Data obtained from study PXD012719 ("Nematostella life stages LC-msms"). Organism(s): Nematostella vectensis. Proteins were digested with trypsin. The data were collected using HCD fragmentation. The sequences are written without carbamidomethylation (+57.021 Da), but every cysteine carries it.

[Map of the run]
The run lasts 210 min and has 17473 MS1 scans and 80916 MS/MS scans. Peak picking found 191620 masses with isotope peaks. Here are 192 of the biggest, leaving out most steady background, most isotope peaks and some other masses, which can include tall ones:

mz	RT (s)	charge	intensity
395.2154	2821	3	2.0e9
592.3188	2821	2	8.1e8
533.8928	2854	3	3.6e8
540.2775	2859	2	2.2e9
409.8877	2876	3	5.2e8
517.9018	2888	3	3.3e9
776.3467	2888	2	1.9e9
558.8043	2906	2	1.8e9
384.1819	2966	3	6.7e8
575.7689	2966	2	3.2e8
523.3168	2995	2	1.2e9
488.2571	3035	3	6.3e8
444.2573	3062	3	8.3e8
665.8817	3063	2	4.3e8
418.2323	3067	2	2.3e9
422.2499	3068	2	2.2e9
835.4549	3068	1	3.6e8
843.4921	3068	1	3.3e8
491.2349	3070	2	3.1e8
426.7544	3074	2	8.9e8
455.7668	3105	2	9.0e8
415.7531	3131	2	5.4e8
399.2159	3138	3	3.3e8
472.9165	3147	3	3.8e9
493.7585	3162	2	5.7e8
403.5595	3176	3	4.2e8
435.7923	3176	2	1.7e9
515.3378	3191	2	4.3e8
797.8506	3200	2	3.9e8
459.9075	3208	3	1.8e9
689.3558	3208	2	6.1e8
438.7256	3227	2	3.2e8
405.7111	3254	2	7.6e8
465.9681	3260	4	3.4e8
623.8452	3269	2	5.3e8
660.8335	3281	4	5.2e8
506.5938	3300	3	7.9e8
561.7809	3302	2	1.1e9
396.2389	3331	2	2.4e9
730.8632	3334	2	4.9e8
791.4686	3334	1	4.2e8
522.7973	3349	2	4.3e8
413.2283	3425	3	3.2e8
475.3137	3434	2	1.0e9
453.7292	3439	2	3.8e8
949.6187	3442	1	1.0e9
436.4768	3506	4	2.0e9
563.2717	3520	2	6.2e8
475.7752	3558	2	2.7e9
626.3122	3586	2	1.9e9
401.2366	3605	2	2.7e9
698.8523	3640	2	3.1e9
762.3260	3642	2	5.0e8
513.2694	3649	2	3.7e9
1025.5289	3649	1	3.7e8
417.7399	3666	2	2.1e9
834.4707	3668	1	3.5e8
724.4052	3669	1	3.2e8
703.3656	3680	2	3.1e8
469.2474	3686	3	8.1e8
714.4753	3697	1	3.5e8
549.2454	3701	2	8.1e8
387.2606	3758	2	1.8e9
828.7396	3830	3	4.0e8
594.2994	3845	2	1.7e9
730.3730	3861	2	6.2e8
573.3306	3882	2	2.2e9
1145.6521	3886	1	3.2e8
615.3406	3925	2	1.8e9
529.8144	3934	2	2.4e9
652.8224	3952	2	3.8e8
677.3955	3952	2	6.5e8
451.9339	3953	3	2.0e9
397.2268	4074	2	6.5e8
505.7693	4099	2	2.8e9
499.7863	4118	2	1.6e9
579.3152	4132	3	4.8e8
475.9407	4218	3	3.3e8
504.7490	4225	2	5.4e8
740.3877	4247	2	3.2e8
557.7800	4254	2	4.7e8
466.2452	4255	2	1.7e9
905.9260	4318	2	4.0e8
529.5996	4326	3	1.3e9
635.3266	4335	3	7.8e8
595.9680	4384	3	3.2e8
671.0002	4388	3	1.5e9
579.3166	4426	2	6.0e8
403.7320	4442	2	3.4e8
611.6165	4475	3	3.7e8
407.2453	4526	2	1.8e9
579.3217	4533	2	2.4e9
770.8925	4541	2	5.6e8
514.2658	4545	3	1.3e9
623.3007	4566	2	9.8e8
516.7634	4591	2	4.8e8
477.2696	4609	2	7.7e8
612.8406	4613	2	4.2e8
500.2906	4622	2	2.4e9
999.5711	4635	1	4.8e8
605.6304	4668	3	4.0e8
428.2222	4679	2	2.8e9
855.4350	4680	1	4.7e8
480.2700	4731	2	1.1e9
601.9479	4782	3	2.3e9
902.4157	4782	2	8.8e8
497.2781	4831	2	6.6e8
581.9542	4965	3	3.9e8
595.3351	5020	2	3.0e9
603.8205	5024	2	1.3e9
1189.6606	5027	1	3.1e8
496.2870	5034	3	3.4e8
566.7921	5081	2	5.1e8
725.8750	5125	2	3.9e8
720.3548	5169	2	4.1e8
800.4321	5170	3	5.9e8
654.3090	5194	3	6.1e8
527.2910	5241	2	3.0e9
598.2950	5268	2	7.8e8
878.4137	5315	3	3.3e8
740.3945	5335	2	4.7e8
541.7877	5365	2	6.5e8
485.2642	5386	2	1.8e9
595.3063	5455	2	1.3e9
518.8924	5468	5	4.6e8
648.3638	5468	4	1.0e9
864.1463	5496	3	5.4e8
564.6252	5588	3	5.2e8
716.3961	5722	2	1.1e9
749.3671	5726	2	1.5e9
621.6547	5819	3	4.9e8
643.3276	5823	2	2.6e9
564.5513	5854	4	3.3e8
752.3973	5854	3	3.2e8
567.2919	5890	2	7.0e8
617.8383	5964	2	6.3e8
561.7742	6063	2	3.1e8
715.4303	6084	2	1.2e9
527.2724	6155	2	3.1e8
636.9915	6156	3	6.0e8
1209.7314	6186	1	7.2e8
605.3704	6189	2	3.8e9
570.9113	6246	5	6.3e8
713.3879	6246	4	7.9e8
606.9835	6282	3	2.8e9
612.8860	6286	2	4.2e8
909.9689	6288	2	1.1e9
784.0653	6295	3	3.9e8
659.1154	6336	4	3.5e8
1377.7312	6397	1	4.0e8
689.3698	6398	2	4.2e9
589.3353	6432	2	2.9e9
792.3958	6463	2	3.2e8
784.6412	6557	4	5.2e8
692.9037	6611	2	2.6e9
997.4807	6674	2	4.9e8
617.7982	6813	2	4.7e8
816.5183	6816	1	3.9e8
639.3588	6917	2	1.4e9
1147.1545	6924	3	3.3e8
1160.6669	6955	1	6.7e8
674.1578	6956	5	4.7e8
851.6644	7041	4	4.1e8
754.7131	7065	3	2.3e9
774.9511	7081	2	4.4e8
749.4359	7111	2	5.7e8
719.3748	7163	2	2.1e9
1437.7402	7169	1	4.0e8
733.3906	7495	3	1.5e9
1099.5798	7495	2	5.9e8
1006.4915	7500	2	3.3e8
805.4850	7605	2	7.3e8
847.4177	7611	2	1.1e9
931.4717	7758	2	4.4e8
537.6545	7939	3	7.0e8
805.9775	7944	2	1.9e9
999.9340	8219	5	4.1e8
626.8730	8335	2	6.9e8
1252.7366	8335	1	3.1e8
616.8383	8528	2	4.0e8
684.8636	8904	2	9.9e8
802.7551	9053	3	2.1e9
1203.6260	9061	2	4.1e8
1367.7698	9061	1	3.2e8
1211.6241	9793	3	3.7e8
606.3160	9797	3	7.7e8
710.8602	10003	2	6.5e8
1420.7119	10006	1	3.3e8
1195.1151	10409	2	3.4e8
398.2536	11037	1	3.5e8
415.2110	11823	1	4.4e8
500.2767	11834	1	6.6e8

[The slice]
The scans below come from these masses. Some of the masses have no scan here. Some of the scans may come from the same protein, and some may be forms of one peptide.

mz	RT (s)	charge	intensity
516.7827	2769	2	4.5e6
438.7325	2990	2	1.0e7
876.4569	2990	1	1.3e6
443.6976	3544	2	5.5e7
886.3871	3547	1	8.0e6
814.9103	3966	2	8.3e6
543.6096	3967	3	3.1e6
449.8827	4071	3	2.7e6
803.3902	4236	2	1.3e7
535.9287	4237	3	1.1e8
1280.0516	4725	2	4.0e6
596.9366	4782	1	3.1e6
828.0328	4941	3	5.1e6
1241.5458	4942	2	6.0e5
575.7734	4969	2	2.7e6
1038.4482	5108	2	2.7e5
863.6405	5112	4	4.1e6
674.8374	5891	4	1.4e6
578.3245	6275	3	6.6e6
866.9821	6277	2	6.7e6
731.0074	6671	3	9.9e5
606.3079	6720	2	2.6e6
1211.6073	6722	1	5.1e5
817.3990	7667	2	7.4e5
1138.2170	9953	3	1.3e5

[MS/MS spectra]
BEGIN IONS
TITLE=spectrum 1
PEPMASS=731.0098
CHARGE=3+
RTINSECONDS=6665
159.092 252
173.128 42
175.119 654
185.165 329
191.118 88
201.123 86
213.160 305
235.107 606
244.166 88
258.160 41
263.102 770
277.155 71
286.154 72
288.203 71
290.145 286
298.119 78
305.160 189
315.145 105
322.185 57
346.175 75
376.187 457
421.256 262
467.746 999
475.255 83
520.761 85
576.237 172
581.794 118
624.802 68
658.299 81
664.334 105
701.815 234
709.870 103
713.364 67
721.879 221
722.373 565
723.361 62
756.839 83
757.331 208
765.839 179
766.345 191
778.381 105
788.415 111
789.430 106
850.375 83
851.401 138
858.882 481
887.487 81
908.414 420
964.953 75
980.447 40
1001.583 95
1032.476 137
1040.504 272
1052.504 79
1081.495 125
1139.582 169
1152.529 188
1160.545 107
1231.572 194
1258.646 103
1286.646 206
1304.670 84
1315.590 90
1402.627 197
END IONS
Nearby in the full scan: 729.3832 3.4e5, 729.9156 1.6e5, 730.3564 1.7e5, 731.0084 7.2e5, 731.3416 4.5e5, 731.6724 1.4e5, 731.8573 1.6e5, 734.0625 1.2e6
Peak labels: 159.092 (immonium W) | 175.119 (y1) | 185.165 (internal-IV-CO) | 213.160 (internal-IV) | 235.107 (a2) | 258.160 (internal-VW-CO) | 263.102 (b2) | 286.154 (internal-VW) | 290.145 (y2) | 315.145 (internal-WQ) | 376.187 (b3) | 475.255 (b4) | 576.237 (y5) | 658.299 (y11^2+) | 701.815 (y12^2+) | 756.839 (y13-H2O^2+) | 757.331 (y13-NH3^2+) | 765.839 (y13^2+) | 766.345 (y13^2+ 13C) | 850.375 (y14-NH3^2+) | 851.401 (y7) | 858.882 (y14^2+) | 908.414 (y15^2+) | 964.953 (y16^2+) | 980.447 (y8) | 1081.495 (y9) | 1152.529 (y10) | 1315.590 (y11) | 1402.627 (y12)
First choice: DFIVWQSYATEFKGNDDR
Probability correct: 99%
Could also be: none
Protein: Uncharacterized protein (NEMVEDRAFT_v1g247592, A7SV43)

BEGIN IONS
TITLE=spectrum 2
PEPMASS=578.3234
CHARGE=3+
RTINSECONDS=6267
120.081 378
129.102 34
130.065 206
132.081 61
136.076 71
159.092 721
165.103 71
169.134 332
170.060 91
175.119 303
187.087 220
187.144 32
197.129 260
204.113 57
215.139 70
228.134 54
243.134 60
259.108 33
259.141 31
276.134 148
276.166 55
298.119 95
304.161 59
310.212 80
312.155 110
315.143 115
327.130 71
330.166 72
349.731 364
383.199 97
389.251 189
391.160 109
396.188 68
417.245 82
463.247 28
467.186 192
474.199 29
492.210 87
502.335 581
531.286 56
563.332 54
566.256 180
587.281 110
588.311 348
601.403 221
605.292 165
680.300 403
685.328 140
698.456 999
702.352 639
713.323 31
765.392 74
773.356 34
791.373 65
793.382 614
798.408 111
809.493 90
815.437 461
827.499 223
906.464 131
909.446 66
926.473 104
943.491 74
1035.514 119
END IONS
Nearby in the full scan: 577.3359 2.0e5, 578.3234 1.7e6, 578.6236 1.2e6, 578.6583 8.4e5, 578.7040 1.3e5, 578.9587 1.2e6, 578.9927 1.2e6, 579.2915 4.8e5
Peak labels: 169.134 (internal-PV-CO) | 175.119 (y1) | 187.144 (internal-IT-CO) | 197.129 (internal-PV) | 215.139 (internal-IT) | 228.134 (internal-NI) | 243.134 (internal-LE) | 259.141 (y2-NH3) | 276.166 (y2) | 310.212 (internal-PVI) | 349.731 (y6^2+) | 389.251 (y3) | 467.186 (b4) | 502.335 (y4) | 566.256 (b5) | 601.403 (y5) | 680.300 (b6) | 698.456 (y6) | 765.392 (a7) | 793.382 (b7) | 809.493 (y7-H2O) | 827.499 (y7) | 906.464 (b8) | 1035.514 (b9)
First choice: DDVHVNILEPVIITR
Probability correct: 99%
Could also be: none
Protein: Uncharacterized protein (NEMVEDRAFT_v1g247592, A7SV43)

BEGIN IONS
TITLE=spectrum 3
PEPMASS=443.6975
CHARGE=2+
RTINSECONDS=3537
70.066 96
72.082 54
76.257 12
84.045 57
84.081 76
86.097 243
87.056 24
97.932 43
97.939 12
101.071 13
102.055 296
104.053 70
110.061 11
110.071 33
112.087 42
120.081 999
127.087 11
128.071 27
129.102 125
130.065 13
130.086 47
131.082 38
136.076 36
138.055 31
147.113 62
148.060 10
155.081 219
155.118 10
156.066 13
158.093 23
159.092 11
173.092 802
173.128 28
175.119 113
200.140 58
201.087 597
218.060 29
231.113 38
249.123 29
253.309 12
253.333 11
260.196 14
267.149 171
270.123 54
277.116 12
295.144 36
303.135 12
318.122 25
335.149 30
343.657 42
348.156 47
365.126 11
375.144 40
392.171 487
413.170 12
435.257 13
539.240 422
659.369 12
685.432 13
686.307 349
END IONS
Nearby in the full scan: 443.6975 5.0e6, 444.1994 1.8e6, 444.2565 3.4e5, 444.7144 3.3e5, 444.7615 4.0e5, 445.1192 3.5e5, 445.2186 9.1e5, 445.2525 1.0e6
Peak labels: 84.045 (immonium E-H2O) | 102.055 (immonium E) | 112.087 (immonium R-NH3) | 120.081 (immonium F) | 158.093 (y1-NH3) | 173.092 (a2) | 175.119 (y1) | 201.087 (b2) | 218.060 (internal-GC) | 249.123 (internal-EF-CO) | 267.149 (internal-FF-CO) | 270.123 (y4^2+) | 277.116 (internal-EF) | 295.144 (internal-FF) | 318.122 (y2-NH3) | 335.149 (y2) | 343.657 (y5^2+) | 348.156 (b3) | 365.126 (internal-FGC) | 375.144 (y3-NH3) | 392.171 (y3) | 539.240 (y4) | 686.307 (y5)
First choice: AEFFGCR
Probability correct: 99%
Could also be: none
Protein: Uncharacterized protein (NEMVEDRAFT_v1g247592, A7SV43)

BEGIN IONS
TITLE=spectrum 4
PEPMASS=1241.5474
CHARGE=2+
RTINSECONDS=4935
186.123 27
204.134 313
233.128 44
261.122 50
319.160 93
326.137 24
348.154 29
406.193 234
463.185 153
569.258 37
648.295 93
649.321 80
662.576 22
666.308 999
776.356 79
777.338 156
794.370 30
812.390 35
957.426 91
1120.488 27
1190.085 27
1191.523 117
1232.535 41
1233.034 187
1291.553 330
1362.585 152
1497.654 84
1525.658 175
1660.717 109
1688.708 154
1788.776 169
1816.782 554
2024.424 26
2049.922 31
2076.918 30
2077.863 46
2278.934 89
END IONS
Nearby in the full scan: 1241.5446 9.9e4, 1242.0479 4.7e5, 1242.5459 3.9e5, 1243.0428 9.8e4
Peak labels: 186.123 (y2-H2O) | 204.134 (y2) | 233.128 (internal-PY-CO) | 261.122 (internal-PY) | 319.160 (y3) | 348.154 (internal-PYS) | 406.193 (y4) | 569.258 (y5) | 648.295 (y6-H2O) | 649.321 (b5) | 666.308 (y6) | 776.356 (y7-H2O) | 777.338 (y7-NH3) | 794.370 (y7) | 812.390 (b6) | 957.426 (y8) | 1120.488 (y9) | 1191.523 (y10) | 1232.535 (prec-H2O^2+) | 1233.034 (prec-NH3^2+) | 1291.553 (b10) | 1362.585 (b11) | 1497.654 (a12) | 1525.658 (b12) | 1660.717 (a13) | 1688.708 (b13) | 1788.776 (a14) | 1816.782 (b14) | 2076.918 (b16) | 2278.934 (b18)
First choice: SYRLEYSYNDAYYQPYSDGK
Probability correct: 99%
Could also be: none
Protein: Uncharacterized protein (NEMVEDRAFT_v1g247592, A7SV43)

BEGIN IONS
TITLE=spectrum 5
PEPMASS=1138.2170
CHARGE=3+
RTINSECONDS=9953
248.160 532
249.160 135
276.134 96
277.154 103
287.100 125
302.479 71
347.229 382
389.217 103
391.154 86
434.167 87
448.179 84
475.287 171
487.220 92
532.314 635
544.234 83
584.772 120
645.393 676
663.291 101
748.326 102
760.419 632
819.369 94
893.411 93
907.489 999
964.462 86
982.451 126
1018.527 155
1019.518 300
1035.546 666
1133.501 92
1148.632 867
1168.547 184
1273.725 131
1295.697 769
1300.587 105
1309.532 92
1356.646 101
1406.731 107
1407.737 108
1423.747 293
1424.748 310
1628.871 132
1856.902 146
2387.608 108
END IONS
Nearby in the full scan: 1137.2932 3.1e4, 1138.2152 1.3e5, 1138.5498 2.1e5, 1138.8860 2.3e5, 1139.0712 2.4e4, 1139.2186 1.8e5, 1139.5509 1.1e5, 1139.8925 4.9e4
Peak labels: 248.160 (y2) | 249.160 (a2) | 276.134 (internal-FQ) | 277.154 (b2) | 287.100 (internal-NDG) | 347.229 (y3) | 389.217 (internal-QFL) | 434.167 (internal-NDGF) | 448.179 (internal-DGFQ) | 475.287 (y4) | 532.314 (y5) | 645.393 (y6) | 760.419 (y7) | 893.411 (b9-H2O) | 907.489 (y8) | 1018.527 (y9-NH3) | 1035.546 (y9) | 1148.632 (y10) | 1168.547 (b11) | 1295.697 (y11) | 1406.731 (y12-NH3) | 1407.737 (y12-NH3 13C) | 1423.747 (y12) | 1424.748 (y12 13C) | 1856.902 (y16)
First choice: LYTQAGGYGAWMASVNDGFQFLQFDLGQVTK
Probability correct: 99%
Could also be: none
Protein: Uncharacterized protein (NEMVEDRAFT_v1g247592, A7SV43)

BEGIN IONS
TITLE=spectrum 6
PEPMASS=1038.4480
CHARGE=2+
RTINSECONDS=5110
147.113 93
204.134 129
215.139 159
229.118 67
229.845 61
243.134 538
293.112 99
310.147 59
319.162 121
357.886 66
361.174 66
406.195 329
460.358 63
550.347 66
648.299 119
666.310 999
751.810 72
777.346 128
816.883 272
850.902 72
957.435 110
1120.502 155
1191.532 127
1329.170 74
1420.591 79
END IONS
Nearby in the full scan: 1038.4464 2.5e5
Against scan 4, the neutral mass is about 406.20 Da lighter. The peaks in common include scan 4's y2, y3, y6, y8, y9 and y10. Shifted by that mass: that scan's b6 to 406.195 (b3 here).
Peak labels: 147.113 (y1) | 204.134 (y2) | 215.139 (a2) | 243.134 (b2) | 293.112 (internal-EY) | 319.162 (y3) | 406.195 (b3) | 648.299 (y6-H2O) | 666.310 (y6) | 777.346 (y7-NH3) | 957.435 (y8) | 1120.502 (y9) | 1191.532 (y10) | 1420.591 (y12)
First choice: LEYSYNDAYYQPYSDGK
Probability correct: 99%
Could also be: none
Protein: Uncharacterized protein (NEMVEDRAFT_v1g247592, A7SV43)

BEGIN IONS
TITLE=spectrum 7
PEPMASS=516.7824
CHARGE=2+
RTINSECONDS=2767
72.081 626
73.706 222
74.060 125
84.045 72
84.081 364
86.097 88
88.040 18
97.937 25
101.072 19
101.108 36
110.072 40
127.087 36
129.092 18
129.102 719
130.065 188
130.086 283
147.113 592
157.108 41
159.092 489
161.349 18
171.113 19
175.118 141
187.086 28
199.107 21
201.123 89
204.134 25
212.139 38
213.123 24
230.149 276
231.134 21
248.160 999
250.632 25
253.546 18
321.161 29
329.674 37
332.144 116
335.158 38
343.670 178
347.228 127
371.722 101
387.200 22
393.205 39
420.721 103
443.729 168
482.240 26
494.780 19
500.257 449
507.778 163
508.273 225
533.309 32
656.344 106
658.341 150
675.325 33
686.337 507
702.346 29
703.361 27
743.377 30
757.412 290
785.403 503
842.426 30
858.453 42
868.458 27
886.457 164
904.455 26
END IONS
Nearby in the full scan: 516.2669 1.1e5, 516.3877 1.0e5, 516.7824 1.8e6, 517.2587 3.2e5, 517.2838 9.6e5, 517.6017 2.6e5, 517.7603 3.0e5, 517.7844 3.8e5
Peak labels: 72.081 (immonium V) | 74.060 (immonium T) | 84.045 (immonium Q-NH3) | 84.081 (immonium K-NH3) | 101.072 (immonium Q) | 101.108 (immonium K) | 129.102 (y1-H2O) | 130.086 (y1-NH3) | 147.113 (y1) | 159.092 (immonium W) | 201.123 (internal-VT) | 230.149 (y2-H2O) | 231.134 (y2-NH3) | 248.160 (y2) | 250.632 (b5^2+) | 335.158 (b6-NH3^2+) | 343.670 (b6^2+) | 347.228 (y3) | 387.200 (internal-WVT) | 393.205 (b7^2+) | 443.729 (b8^2+) | 500.257 (b5) | 507.778 (prec-H2O^2+) | 508.273 (prec-NH3^2+) | 533.309 (y4) | 658.341 (a6) | 686.337 (b6) | 757.412 (a7) | 785.403 (b7) | 858.453 (y8-H2O) | 886.457 (b8)
First choice: RGASQWVTK
Probability correct: 95%
Could also be: none
Protein: Uncharacterized protein (NEMVEDRAFT_v1g247592, A7SV43)

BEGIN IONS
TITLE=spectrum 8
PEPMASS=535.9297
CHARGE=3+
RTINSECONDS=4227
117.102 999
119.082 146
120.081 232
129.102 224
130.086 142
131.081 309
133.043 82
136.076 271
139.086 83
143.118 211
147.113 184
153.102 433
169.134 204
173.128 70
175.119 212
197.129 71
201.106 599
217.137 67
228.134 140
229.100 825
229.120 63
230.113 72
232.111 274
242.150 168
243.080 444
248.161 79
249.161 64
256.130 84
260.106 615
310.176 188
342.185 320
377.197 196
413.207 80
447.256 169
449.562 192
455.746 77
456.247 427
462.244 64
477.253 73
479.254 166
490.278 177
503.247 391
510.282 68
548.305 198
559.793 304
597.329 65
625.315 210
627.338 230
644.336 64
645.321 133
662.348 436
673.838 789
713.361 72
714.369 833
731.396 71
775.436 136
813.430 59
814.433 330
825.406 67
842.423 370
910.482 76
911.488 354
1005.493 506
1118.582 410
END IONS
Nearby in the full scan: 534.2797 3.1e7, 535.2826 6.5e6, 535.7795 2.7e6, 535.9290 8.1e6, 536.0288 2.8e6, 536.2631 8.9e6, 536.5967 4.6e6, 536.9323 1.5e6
Peak labels: 133.043 (immonium C(cam)) | 136.076 (immonium Y) | 175.119 (y1) | 232.111 (a2) | 260.106 (b2) | 342.185 (internal-PML) | 377.197 (y3) | 413.207 (y7-NH3^2+) | 449.562 (y11^3+) | 490.278 (y4) | 503.247 (y8^2+) | 559.793 (y9^2+) | 625.315 (y10^2+) | 627.338 (y5) | 673.838 (y11^2+) | 714.369 (y6) | 825.406 (y7-NH3) | 842.423 (y7) | 1005.493 (y8) | 1118.582 (y9)
First choice: VCPMLYQSHIAMR
Probability correct: 99%
Could also be: none
Protein: Uncharacterized protein (NEMVEDRAFT_v1g247592, A7SV43)

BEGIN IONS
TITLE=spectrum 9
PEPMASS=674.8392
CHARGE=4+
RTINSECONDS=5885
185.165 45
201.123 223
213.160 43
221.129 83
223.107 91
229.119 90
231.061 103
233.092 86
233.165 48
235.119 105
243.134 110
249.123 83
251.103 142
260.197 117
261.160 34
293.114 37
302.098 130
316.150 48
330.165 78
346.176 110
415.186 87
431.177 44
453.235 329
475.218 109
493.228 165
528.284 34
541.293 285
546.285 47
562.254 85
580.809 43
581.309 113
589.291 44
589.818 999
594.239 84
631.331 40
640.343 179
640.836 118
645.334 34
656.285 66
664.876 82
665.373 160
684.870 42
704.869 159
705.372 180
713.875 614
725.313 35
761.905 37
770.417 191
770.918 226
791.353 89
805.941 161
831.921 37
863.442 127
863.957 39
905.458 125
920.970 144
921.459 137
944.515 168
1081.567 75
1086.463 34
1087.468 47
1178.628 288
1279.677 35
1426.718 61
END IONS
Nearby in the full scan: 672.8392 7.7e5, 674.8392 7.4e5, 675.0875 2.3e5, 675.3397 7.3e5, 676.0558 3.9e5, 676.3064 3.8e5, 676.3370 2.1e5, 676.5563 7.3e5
Peak labels: 201.123 (internal-SL) | 221.129 (internal-FT-CO) | 223.107 (a2) | 229.119 (internal-LD) | 231.061 (internal-DD) | 233.092 (b2-H2O) | 233.165 (internal-IF-CO) | 235.119 (internal-PH) | 243.134 (internal-LE) | 249.123 (internal-FT) | 251.103 (b2) | 260.197 (y2) | 261.160 (internal-IF) | 293.114 (internal-EY) | 302.098 (internal-DDA) | 316.150 (internal-SLD) | 330.165 (internal-SLE) | 346.176 (b3-H2O) | 431.177 (internal-SLDD) | 475.218 (b4-H2O) | 493.228 (b4) | 541.293 (y9^2+) | 580.809 (y10-H2O^2+) | 581.309 (y10-NH3^2+) | 589.818 (y10^2+) | 631.331 (y11-H2O^2+) | 640.343 (y11^2+) | 656.285 (b5) | 704.869 (y12-H2O^2+) | 705.372 (y12-NH3^2+) | 713.875 (y12^2+) | 725.313 (b6-H2O) | 761.905 (y13-NH3^2+) | 770.417 (y13^2+) | 770.918 (y13^2+ 13C) | 805.941 (y14^2+) | 863.442 (y15^2+) | 920.970 (y16^2+) | 944.515 (y8) | 1081.567 (y9) | 1086.463 (b9) | 1178.628 (y10) | 1279.677 (y11)
First choice: YSLEYSLDDAIFTPHNDVNNKLK
Probability correct: 90%
Could also be: none
Protein: Uncharacterized protein (NEMVEDRAFT_v1g247592, A7SV43)

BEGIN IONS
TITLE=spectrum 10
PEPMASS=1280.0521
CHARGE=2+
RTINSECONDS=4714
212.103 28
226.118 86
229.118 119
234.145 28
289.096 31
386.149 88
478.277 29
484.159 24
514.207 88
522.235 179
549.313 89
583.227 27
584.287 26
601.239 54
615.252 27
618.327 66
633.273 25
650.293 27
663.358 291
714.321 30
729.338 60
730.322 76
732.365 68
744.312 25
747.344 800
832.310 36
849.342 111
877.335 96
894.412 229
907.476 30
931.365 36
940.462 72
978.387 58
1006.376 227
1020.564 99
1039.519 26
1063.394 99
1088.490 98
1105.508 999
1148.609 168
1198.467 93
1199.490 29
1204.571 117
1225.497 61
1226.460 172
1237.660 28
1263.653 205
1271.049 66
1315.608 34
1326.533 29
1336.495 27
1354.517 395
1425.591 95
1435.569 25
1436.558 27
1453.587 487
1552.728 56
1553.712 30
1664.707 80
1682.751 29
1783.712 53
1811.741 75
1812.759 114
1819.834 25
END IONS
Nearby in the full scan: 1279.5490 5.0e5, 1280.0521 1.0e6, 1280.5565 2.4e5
Peak labels: 226.118 (internal-PQ) | 229.118 (b2) | 234.145 (y2) | 289.096 (internal-QC) | 386.149 (internal-PQC) | 484.159 (internal-GCHE) | 514.207 (internal-PQCQ) | 522.235 (y4) | 601.239 (internal-PQCQS) | 633.273 (y5-NH3) | 650.293 (y5) | 729.338 (y6-H2O) | 730.322 (y6-NH3) | 747.344 (y6) | 849.342 (a7) | 877.335 (b7) | 894.412 (y7) | 978.387 (a8) | 1006.376 (b8) | 1063.394 (b9) | 1088.490 (y9-H2O) | 1198.467 (b20-NH3^2+) | 1226.460 (b10) | 1271.049 (prec-H2O^2+) | 1315.608 (y11-H2O) | 1326.533 (a11) | 1354.517 (b11) | 1425.591 (a12) | 1435.569 (b12-H2O) | 1436.558 (b12-NH3) | 1453.587 (b12) | 1553.712 (y13) | 1682.751 (y14)
First choice: VEMYGCHEGYQVPDFPQCQSK
Probability correct: 90%
Could also be: none
Protein: Uncharacterized protein (NEMVEDRAFT_v1g247592, A7SV43)

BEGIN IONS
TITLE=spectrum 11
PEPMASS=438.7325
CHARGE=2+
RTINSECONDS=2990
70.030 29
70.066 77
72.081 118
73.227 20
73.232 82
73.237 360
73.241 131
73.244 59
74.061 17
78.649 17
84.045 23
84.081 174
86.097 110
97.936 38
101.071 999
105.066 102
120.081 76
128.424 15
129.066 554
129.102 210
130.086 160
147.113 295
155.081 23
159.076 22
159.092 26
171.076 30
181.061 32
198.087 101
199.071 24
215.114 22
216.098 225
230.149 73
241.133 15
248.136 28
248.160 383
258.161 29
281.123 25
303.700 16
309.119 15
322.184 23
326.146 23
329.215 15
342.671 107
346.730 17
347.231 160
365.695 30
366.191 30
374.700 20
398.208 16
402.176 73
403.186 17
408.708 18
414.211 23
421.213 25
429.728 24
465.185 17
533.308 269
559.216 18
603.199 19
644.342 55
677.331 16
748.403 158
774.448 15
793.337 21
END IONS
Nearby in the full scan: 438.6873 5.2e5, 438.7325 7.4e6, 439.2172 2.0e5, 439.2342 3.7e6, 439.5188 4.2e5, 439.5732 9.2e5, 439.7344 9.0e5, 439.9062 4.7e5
Compared with scan 7, the neutral mass is about 156.10 Da lighter. The peaks in common include scan 7's y1, y2, y3 and y4.
Peak labels: 72.081 (immonium V) | 74.061 (immonium T) | 84.045 (immonium Q-NH3) | 84.081 (immonium K-NH3) | 101.071 (a2) | 129.066 (b2) | 129.102 (y1-H2O) | 130.086 (y1-NH3) | 147.113 (y1) | 159.076 (internal-AS) | 159.092 (immonium W) | 198.087 (b3-H2O) | 216.098 (b3) | 230.149 (y2-H2O) | 248.160 (y2) | 322.184 (y5-H2O^2+) | 326.146 (b4-H2O) | 329.215 (y3-H2O) | 347.231 (y3) | 365.695 (y6-H2O^2+) | 366.191 (y6-NH3^2+) | 374.700 (y6^2+) | 402.176 (internal-SQW) | 414.211 (internal-QWV) | 429.728 (prec-H2O^2+) | 533.308 (y4) | 644.342 (y5-NH3) | 748.403 (y6)
First choice: GASQWVTK
Probability correct: 99%
Could also be: none
Protein: Uncharacterized protein (NEMVEDRAFT_v1g247592, A7SV43)

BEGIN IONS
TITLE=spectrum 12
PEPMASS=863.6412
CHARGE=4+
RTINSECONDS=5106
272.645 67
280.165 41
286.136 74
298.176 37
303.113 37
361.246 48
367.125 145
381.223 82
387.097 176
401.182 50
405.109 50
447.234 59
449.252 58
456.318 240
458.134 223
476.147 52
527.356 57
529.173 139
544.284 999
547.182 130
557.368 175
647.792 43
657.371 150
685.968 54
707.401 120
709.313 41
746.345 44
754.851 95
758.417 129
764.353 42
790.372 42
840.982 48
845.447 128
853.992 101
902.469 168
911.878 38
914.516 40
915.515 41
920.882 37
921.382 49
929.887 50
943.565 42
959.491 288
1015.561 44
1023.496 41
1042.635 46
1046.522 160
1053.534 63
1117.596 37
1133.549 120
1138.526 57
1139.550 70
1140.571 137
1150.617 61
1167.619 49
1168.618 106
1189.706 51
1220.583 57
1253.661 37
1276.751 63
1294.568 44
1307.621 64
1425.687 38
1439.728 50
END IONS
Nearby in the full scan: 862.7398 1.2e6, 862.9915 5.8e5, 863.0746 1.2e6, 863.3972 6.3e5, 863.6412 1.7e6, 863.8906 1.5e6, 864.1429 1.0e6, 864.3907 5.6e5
Peak labels: 272.645 (y5^2+) | 280.165 (internal-LPS-H2O) | 298.176 (internal-LPS) | 303.113 (internal-CAA) | 387.097 (b3-H2O) | 405.109 (b3) | 447.234 (y4) | 458.134 (b4-H2O) | 476.147 (b4) | 529.173 (b5-H2O) | 544.284 (y5) | 547.182 (b5) | 657.371 (y6) | 758.417 (y7) | 845.447 (y8) | 902.469 (y9) | 920.882 (b18-H2O^2+) | 921.382 (b18-H2O^2+ 13C) | 929.887 (b18^2+) | 959.491 (y10) | 1046.522 (y11) | 1133.549 (y12) | 1220.583 (y13) | 1307.621 (y14)
First choice: EDCAAPLGMTDHSIADSSITASSSSGGSTLPSQGR picked at isotope +1
Probability correct: 90%
Could also be: none
Protein: Uncharacterized protein (NEMVEDRAFT_v1g247592, A7SV43)

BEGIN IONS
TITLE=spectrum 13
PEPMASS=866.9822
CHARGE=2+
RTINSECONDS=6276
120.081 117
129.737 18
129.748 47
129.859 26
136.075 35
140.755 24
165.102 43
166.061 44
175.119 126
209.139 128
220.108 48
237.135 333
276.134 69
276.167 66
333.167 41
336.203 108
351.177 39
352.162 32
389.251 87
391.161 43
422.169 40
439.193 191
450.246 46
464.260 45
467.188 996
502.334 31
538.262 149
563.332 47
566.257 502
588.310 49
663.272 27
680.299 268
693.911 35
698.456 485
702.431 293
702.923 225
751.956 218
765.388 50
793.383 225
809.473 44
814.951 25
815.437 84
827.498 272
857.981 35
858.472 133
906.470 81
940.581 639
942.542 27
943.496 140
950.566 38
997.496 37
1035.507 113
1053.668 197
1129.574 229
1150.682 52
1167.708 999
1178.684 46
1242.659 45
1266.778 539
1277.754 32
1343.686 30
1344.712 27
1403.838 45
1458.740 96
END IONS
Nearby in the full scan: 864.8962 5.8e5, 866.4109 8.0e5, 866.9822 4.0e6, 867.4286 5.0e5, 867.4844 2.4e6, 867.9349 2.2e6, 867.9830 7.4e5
Same neutral mass as scan 2, in a different charge state and at about the same time. The peaks in common include scan 2's b8, b9, y1, y2, y3, y4, y6 and y7.
Peak labels: 175.119 (y1) | 209.139 (internal-VH-CO) | 237.135 (internal-VH) | 276.167 (y2) | 336.203 (internal-VHV) | 351.177 (internal-HVN) | 352.162 (internal-DVH) | 389.251 (y3) | 439.193 (a4) | 450.246 (internal-VHVN) | 464.260 (internal-HVNI) | 467.188 (b4) | 502.334 (y4) | 538.262 (a5) | 566.257 (b5) | 663.272 (b6-NH3) | 680.299 (b6) | 693.911 (y12-NH3^2+) | 698.456 (y6) | 751.956 (y13^2+) | 765.388 (a7) | 793.383 (b7) | 809.473 (y14^2+) | 827.498 (y7) | 857.981 (prec-H2O^2+) | 858.472 (prec-NH3^2+) | 906.470 (b8) | 940.581 (y8) | 1035.507 (b9) | 1053.668 (y9) | 1150.682 (y10-NH3) | 1167.708 (y10) | 1266.778 (y11) | 1344.712 (b12) | 1403.838 (y12)
First choice: DDVHVNILEPVIITR
Probability correct: 99%
Could also be: none
Protein: Uncharacterized protein (NEMVEDRAFT_v1g247592, A7SV43)
Looks chimeric with: FQDTLWQLNGNLER/2 at m/z 867.43, with 276.134 (b2) | 391.161 (b3) | 588.310 (y5) | 815.437 (y7) | 943.496 (y8) | 1129.574 (y9) | 1242.659 (y10) | 1458.740 (y12)

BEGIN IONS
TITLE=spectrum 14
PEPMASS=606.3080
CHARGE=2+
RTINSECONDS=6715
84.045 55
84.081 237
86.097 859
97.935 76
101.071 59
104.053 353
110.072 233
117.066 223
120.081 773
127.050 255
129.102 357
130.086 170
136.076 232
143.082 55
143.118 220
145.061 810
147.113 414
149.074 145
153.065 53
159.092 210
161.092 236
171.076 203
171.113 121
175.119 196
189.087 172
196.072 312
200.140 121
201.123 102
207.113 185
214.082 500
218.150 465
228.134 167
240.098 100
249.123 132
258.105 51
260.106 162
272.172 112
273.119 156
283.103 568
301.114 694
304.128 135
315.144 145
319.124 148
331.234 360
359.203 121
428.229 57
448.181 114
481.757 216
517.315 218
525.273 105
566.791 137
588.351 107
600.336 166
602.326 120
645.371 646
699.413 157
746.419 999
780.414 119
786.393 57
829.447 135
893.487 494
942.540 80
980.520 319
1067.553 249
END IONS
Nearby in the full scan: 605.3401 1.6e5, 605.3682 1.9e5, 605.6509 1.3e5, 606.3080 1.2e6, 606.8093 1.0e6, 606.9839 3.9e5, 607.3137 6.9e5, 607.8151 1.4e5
Peak labels: 84.081 (immonium K-NH3) | 86.097 (immonium L/I) | 117.066 (a1) | 120.081 (immonium F) | 129.102 (y1-H2O) | 130.086 (y1-NH3) | 145.061 (b1) | 147.113 (y1) | 159.092 (immonium W) | 200.140 (y2-H2O) | 201.123 (y2-NH3) | 214.082 (b2-H2O) | 218.150 (y2) | 249.123 (internal-FT) | 301.114 (b3-H2O) | 315.144 (internal-GAW) | 319.124 (b3) | 331.234 (y3) | 428.229 (internal-GAWL) | 448.181 (b4-H2O) | 481.757 (y9-H2O^2+) | 517.315 (y4) | 525.273 (y10-H2O^2+) | 588.351 (y5) | 645.371 (y6) | 746.419 (y7) | 893.487 (y8) | 980.520 (y9) | 1067.553 (y10)
First choice: [+43.0058]-TSSFTGAWLAK
Probability correct: 90%
Could also be: none
Protein: Uncharacterized protein (NEMVEDRAFT_v1g247592, A7SV43)

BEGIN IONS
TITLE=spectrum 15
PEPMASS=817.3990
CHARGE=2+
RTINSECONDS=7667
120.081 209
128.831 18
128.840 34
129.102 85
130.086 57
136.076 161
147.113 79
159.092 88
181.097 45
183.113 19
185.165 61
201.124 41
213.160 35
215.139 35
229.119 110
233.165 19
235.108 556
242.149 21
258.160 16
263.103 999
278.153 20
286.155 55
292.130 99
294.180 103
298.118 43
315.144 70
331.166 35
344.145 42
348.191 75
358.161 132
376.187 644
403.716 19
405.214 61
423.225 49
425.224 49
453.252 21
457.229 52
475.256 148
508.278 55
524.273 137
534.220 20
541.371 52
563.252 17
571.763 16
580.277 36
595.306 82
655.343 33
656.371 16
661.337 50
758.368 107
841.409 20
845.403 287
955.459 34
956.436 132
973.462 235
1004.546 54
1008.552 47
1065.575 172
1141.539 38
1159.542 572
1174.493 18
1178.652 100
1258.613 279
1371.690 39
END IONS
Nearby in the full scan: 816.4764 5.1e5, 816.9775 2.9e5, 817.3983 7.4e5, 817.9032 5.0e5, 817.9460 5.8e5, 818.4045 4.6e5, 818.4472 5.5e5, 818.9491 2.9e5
Relative to scan 1, the neutral mass is about 557.22 Da lighter. The peaks in common include scan 1's b2, b3 and b4. Shifted by that mass: that scan's y7 to 294.180 (y2 here), y8 to 423.225 (y3 here), y9 to 524.273 (y4 here), y10 to 595.306 (y5 here), y11 to 758.368 (y6 here).
Peak labels: 120.081 (immonium F) | 129.102 (y1-H2O) | 130.086 (y1-NH3) | 136.076 (immonium Y) | 147.113 (y1) | 159.092 (immonium W) | 185.165 (internal-IV-CO) | 213.160 (internal-IV) | 235.108 (a2) | 258.160 (internal-VW-CO) | 263.103 (b2) | 286.155 (internal-VW) | 294.180 (y2) | 315.144 (internal-WQ) | 348.191 (a3) | 376.187 (b3) | 405.214 (y3-H2O) | 423.225 (y3) | 475.256 (b4) | 524.273 (y4) | 571.763 (y9-NH3^2+) | 580.277 (y9^2+) | 595.306 (y5) | 661.337 (b5) | 758.368 (y6) | 845.403 (y7) | 955.459 (y8-H2O) | 956.436 (y8-NH3) | 973.462 (y8) | 1141.539 (y9-H2O) | 1159.542 (y9) | 1258.613 (y10) | 1371.690 (y11)
First choice: DFIVWQSYATEFK
Probability correct: 99%
Could also be: none
Protein: Uncharacterized protein (NEMVEDRAFT_v1g247592, A7SV43)

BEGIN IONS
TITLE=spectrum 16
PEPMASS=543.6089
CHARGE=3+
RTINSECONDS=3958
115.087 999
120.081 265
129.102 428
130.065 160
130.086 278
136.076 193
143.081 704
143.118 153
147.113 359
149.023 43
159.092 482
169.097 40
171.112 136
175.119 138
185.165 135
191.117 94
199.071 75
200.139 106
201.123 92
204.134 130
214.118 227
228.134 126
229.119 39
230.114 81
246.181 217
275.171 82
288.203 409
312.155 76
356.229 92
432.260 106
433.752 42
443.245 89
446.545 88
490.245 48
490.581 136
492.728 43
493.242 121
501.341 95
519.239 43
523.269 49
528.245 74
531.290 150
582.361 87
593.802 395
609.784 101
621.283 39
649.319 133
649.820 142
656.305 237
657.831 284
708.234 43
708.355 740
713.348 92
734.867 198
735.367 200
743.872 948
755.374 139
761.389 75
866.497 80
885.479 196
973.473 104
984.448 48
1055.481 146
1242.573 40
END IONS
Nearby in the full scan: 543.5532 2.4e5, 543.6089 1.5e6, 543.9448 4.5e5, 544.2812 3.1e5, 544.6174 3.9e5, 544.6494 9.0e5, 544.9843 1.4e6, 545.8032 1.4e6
Peak labels: 115.087 (a1) | 129.102 (y1-H2O) | 130.086 (y1-NH3) | 143.081 (b1) | 147.113 (y1) | 159.092 (immonium W) | 214.118 (b2) | 230.114 (internal-TQ) | 246.181 (y2) | 432.260 (y3) | 593.802 (y10^2+) | 649.319 (y11-NH3^2+) | 649.820 (y11-NH3^2+ 13C) | 657.831 (y11^2+) | 708.355 (y12^2+) | 734.867 (y13-H2O^2+) | 735.367 (y13-NH3^2+) | 743.872 (y13^2+) | 761.389 (y6) | 973.473 (y8)
First choice: [+43.0058]-VATQGRPDSNQWVK
Probability correct: 85%
Could also be: other (prob. 15%)
Protein: Uncharacterized protein (NEMVEDRAFT_v1g247592, A7SV43)

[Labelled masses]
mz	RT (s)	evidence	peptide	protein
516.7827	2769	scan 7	RGASQWVTK	Uncharacterized protein (A7SV43)
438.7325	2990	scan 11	GASQWVTK	Uncharacterized protein (A7SV43)
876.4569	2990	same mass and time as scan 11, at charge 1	GASQWVTK	Uncharacterized protein (A7SV43)
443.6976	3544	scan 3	AEFFGCR	Uncharacterized protein (A7SV43)
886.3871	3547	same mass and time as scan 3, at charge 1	AEFFGCR	Uncharacterized protein (A7SV43)
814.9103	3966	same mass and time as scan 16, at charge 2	[+43.0058]-VATQGRPDSNQWVK	Uncharacterized protein (A7SV43)
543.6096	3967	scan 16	[+43.0058]-VATQGRPDSNQWVK	Uncharacterized protein (A7SV43)
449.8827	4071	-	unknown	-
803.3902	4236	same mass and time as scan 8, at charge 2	VCPMLYQSHIAMR	Uncharacterized protein (A7SV43)
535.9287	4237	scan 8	VCPMLYQSHIAMR	Uncharacterized protein (A7SV43)
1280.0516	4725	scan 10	VEMYGCHEGYQVPDFPQCQSK	Uncharacterized protein (A7SV43)
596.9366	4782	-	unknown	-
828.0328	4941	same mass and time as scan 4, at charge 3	SYRLEYSYNDAYYQPYSDGK	Uncharacterized protein (A7SV43)
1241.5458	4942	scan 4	SYRLEYSYNDAYYQPYSDGK	Uncharacterized protein (A7SV43)
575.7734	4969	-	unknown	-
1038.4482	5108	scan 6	LEYSYNDAYYQPYSDGK	Uncharacterized protein (A7SV43)
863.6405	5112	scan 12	EDCAAPLGMTDHSIADSSITASSSSGGSTLPSQGR picked at isotope +1	Uncharacterized protein (A7SV43)
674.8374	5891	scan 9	YSLEYSLDDAIFTPHNDVNNKLK	Uncharacterized protein (A7SV43)
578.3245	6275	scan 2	DDVHVNILEPVIITR	Uncharacterized protein (A7SV43)
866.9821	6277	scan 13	DDVHVNILEPVIITR	Uncharacterized protein (A7SV43)
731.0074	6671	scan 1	DFIVWQSYATEFKGNDDR	Uncharacterized protein (A7SV43)
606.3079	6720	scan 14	[+43.0058]-TSSFTGAWLAK	Uncharacterized protein (A7SV43)
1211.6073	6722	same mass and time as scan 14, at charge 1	[+43.0058]-TSSFTGAWLAK	Uncharacterized protein (A7SV43)
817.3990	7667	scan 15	DFIVWQSYATEFK	Uncharacterized protein (A7SV43)
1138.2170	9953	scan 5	LYTQAGGYGAWMASVNDGFQFLQFDLGQVTK	Uncharacterized protein (A7SV43)

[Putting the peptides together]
- Scans 1, 2, 3, 4, 5, 6, 7, 8, 9, 10, 11, 12, 13, 14, 15 and 16: 15 peptides of Uncharacterized protein (NEMVEDRAFT_v1g247592, A7SV43). These scans cover residues 114-131, 163-169, 177-211, 217-227, 245-278, 287-301, 305-338, 363-393 and 403-434 of its 1323 residues.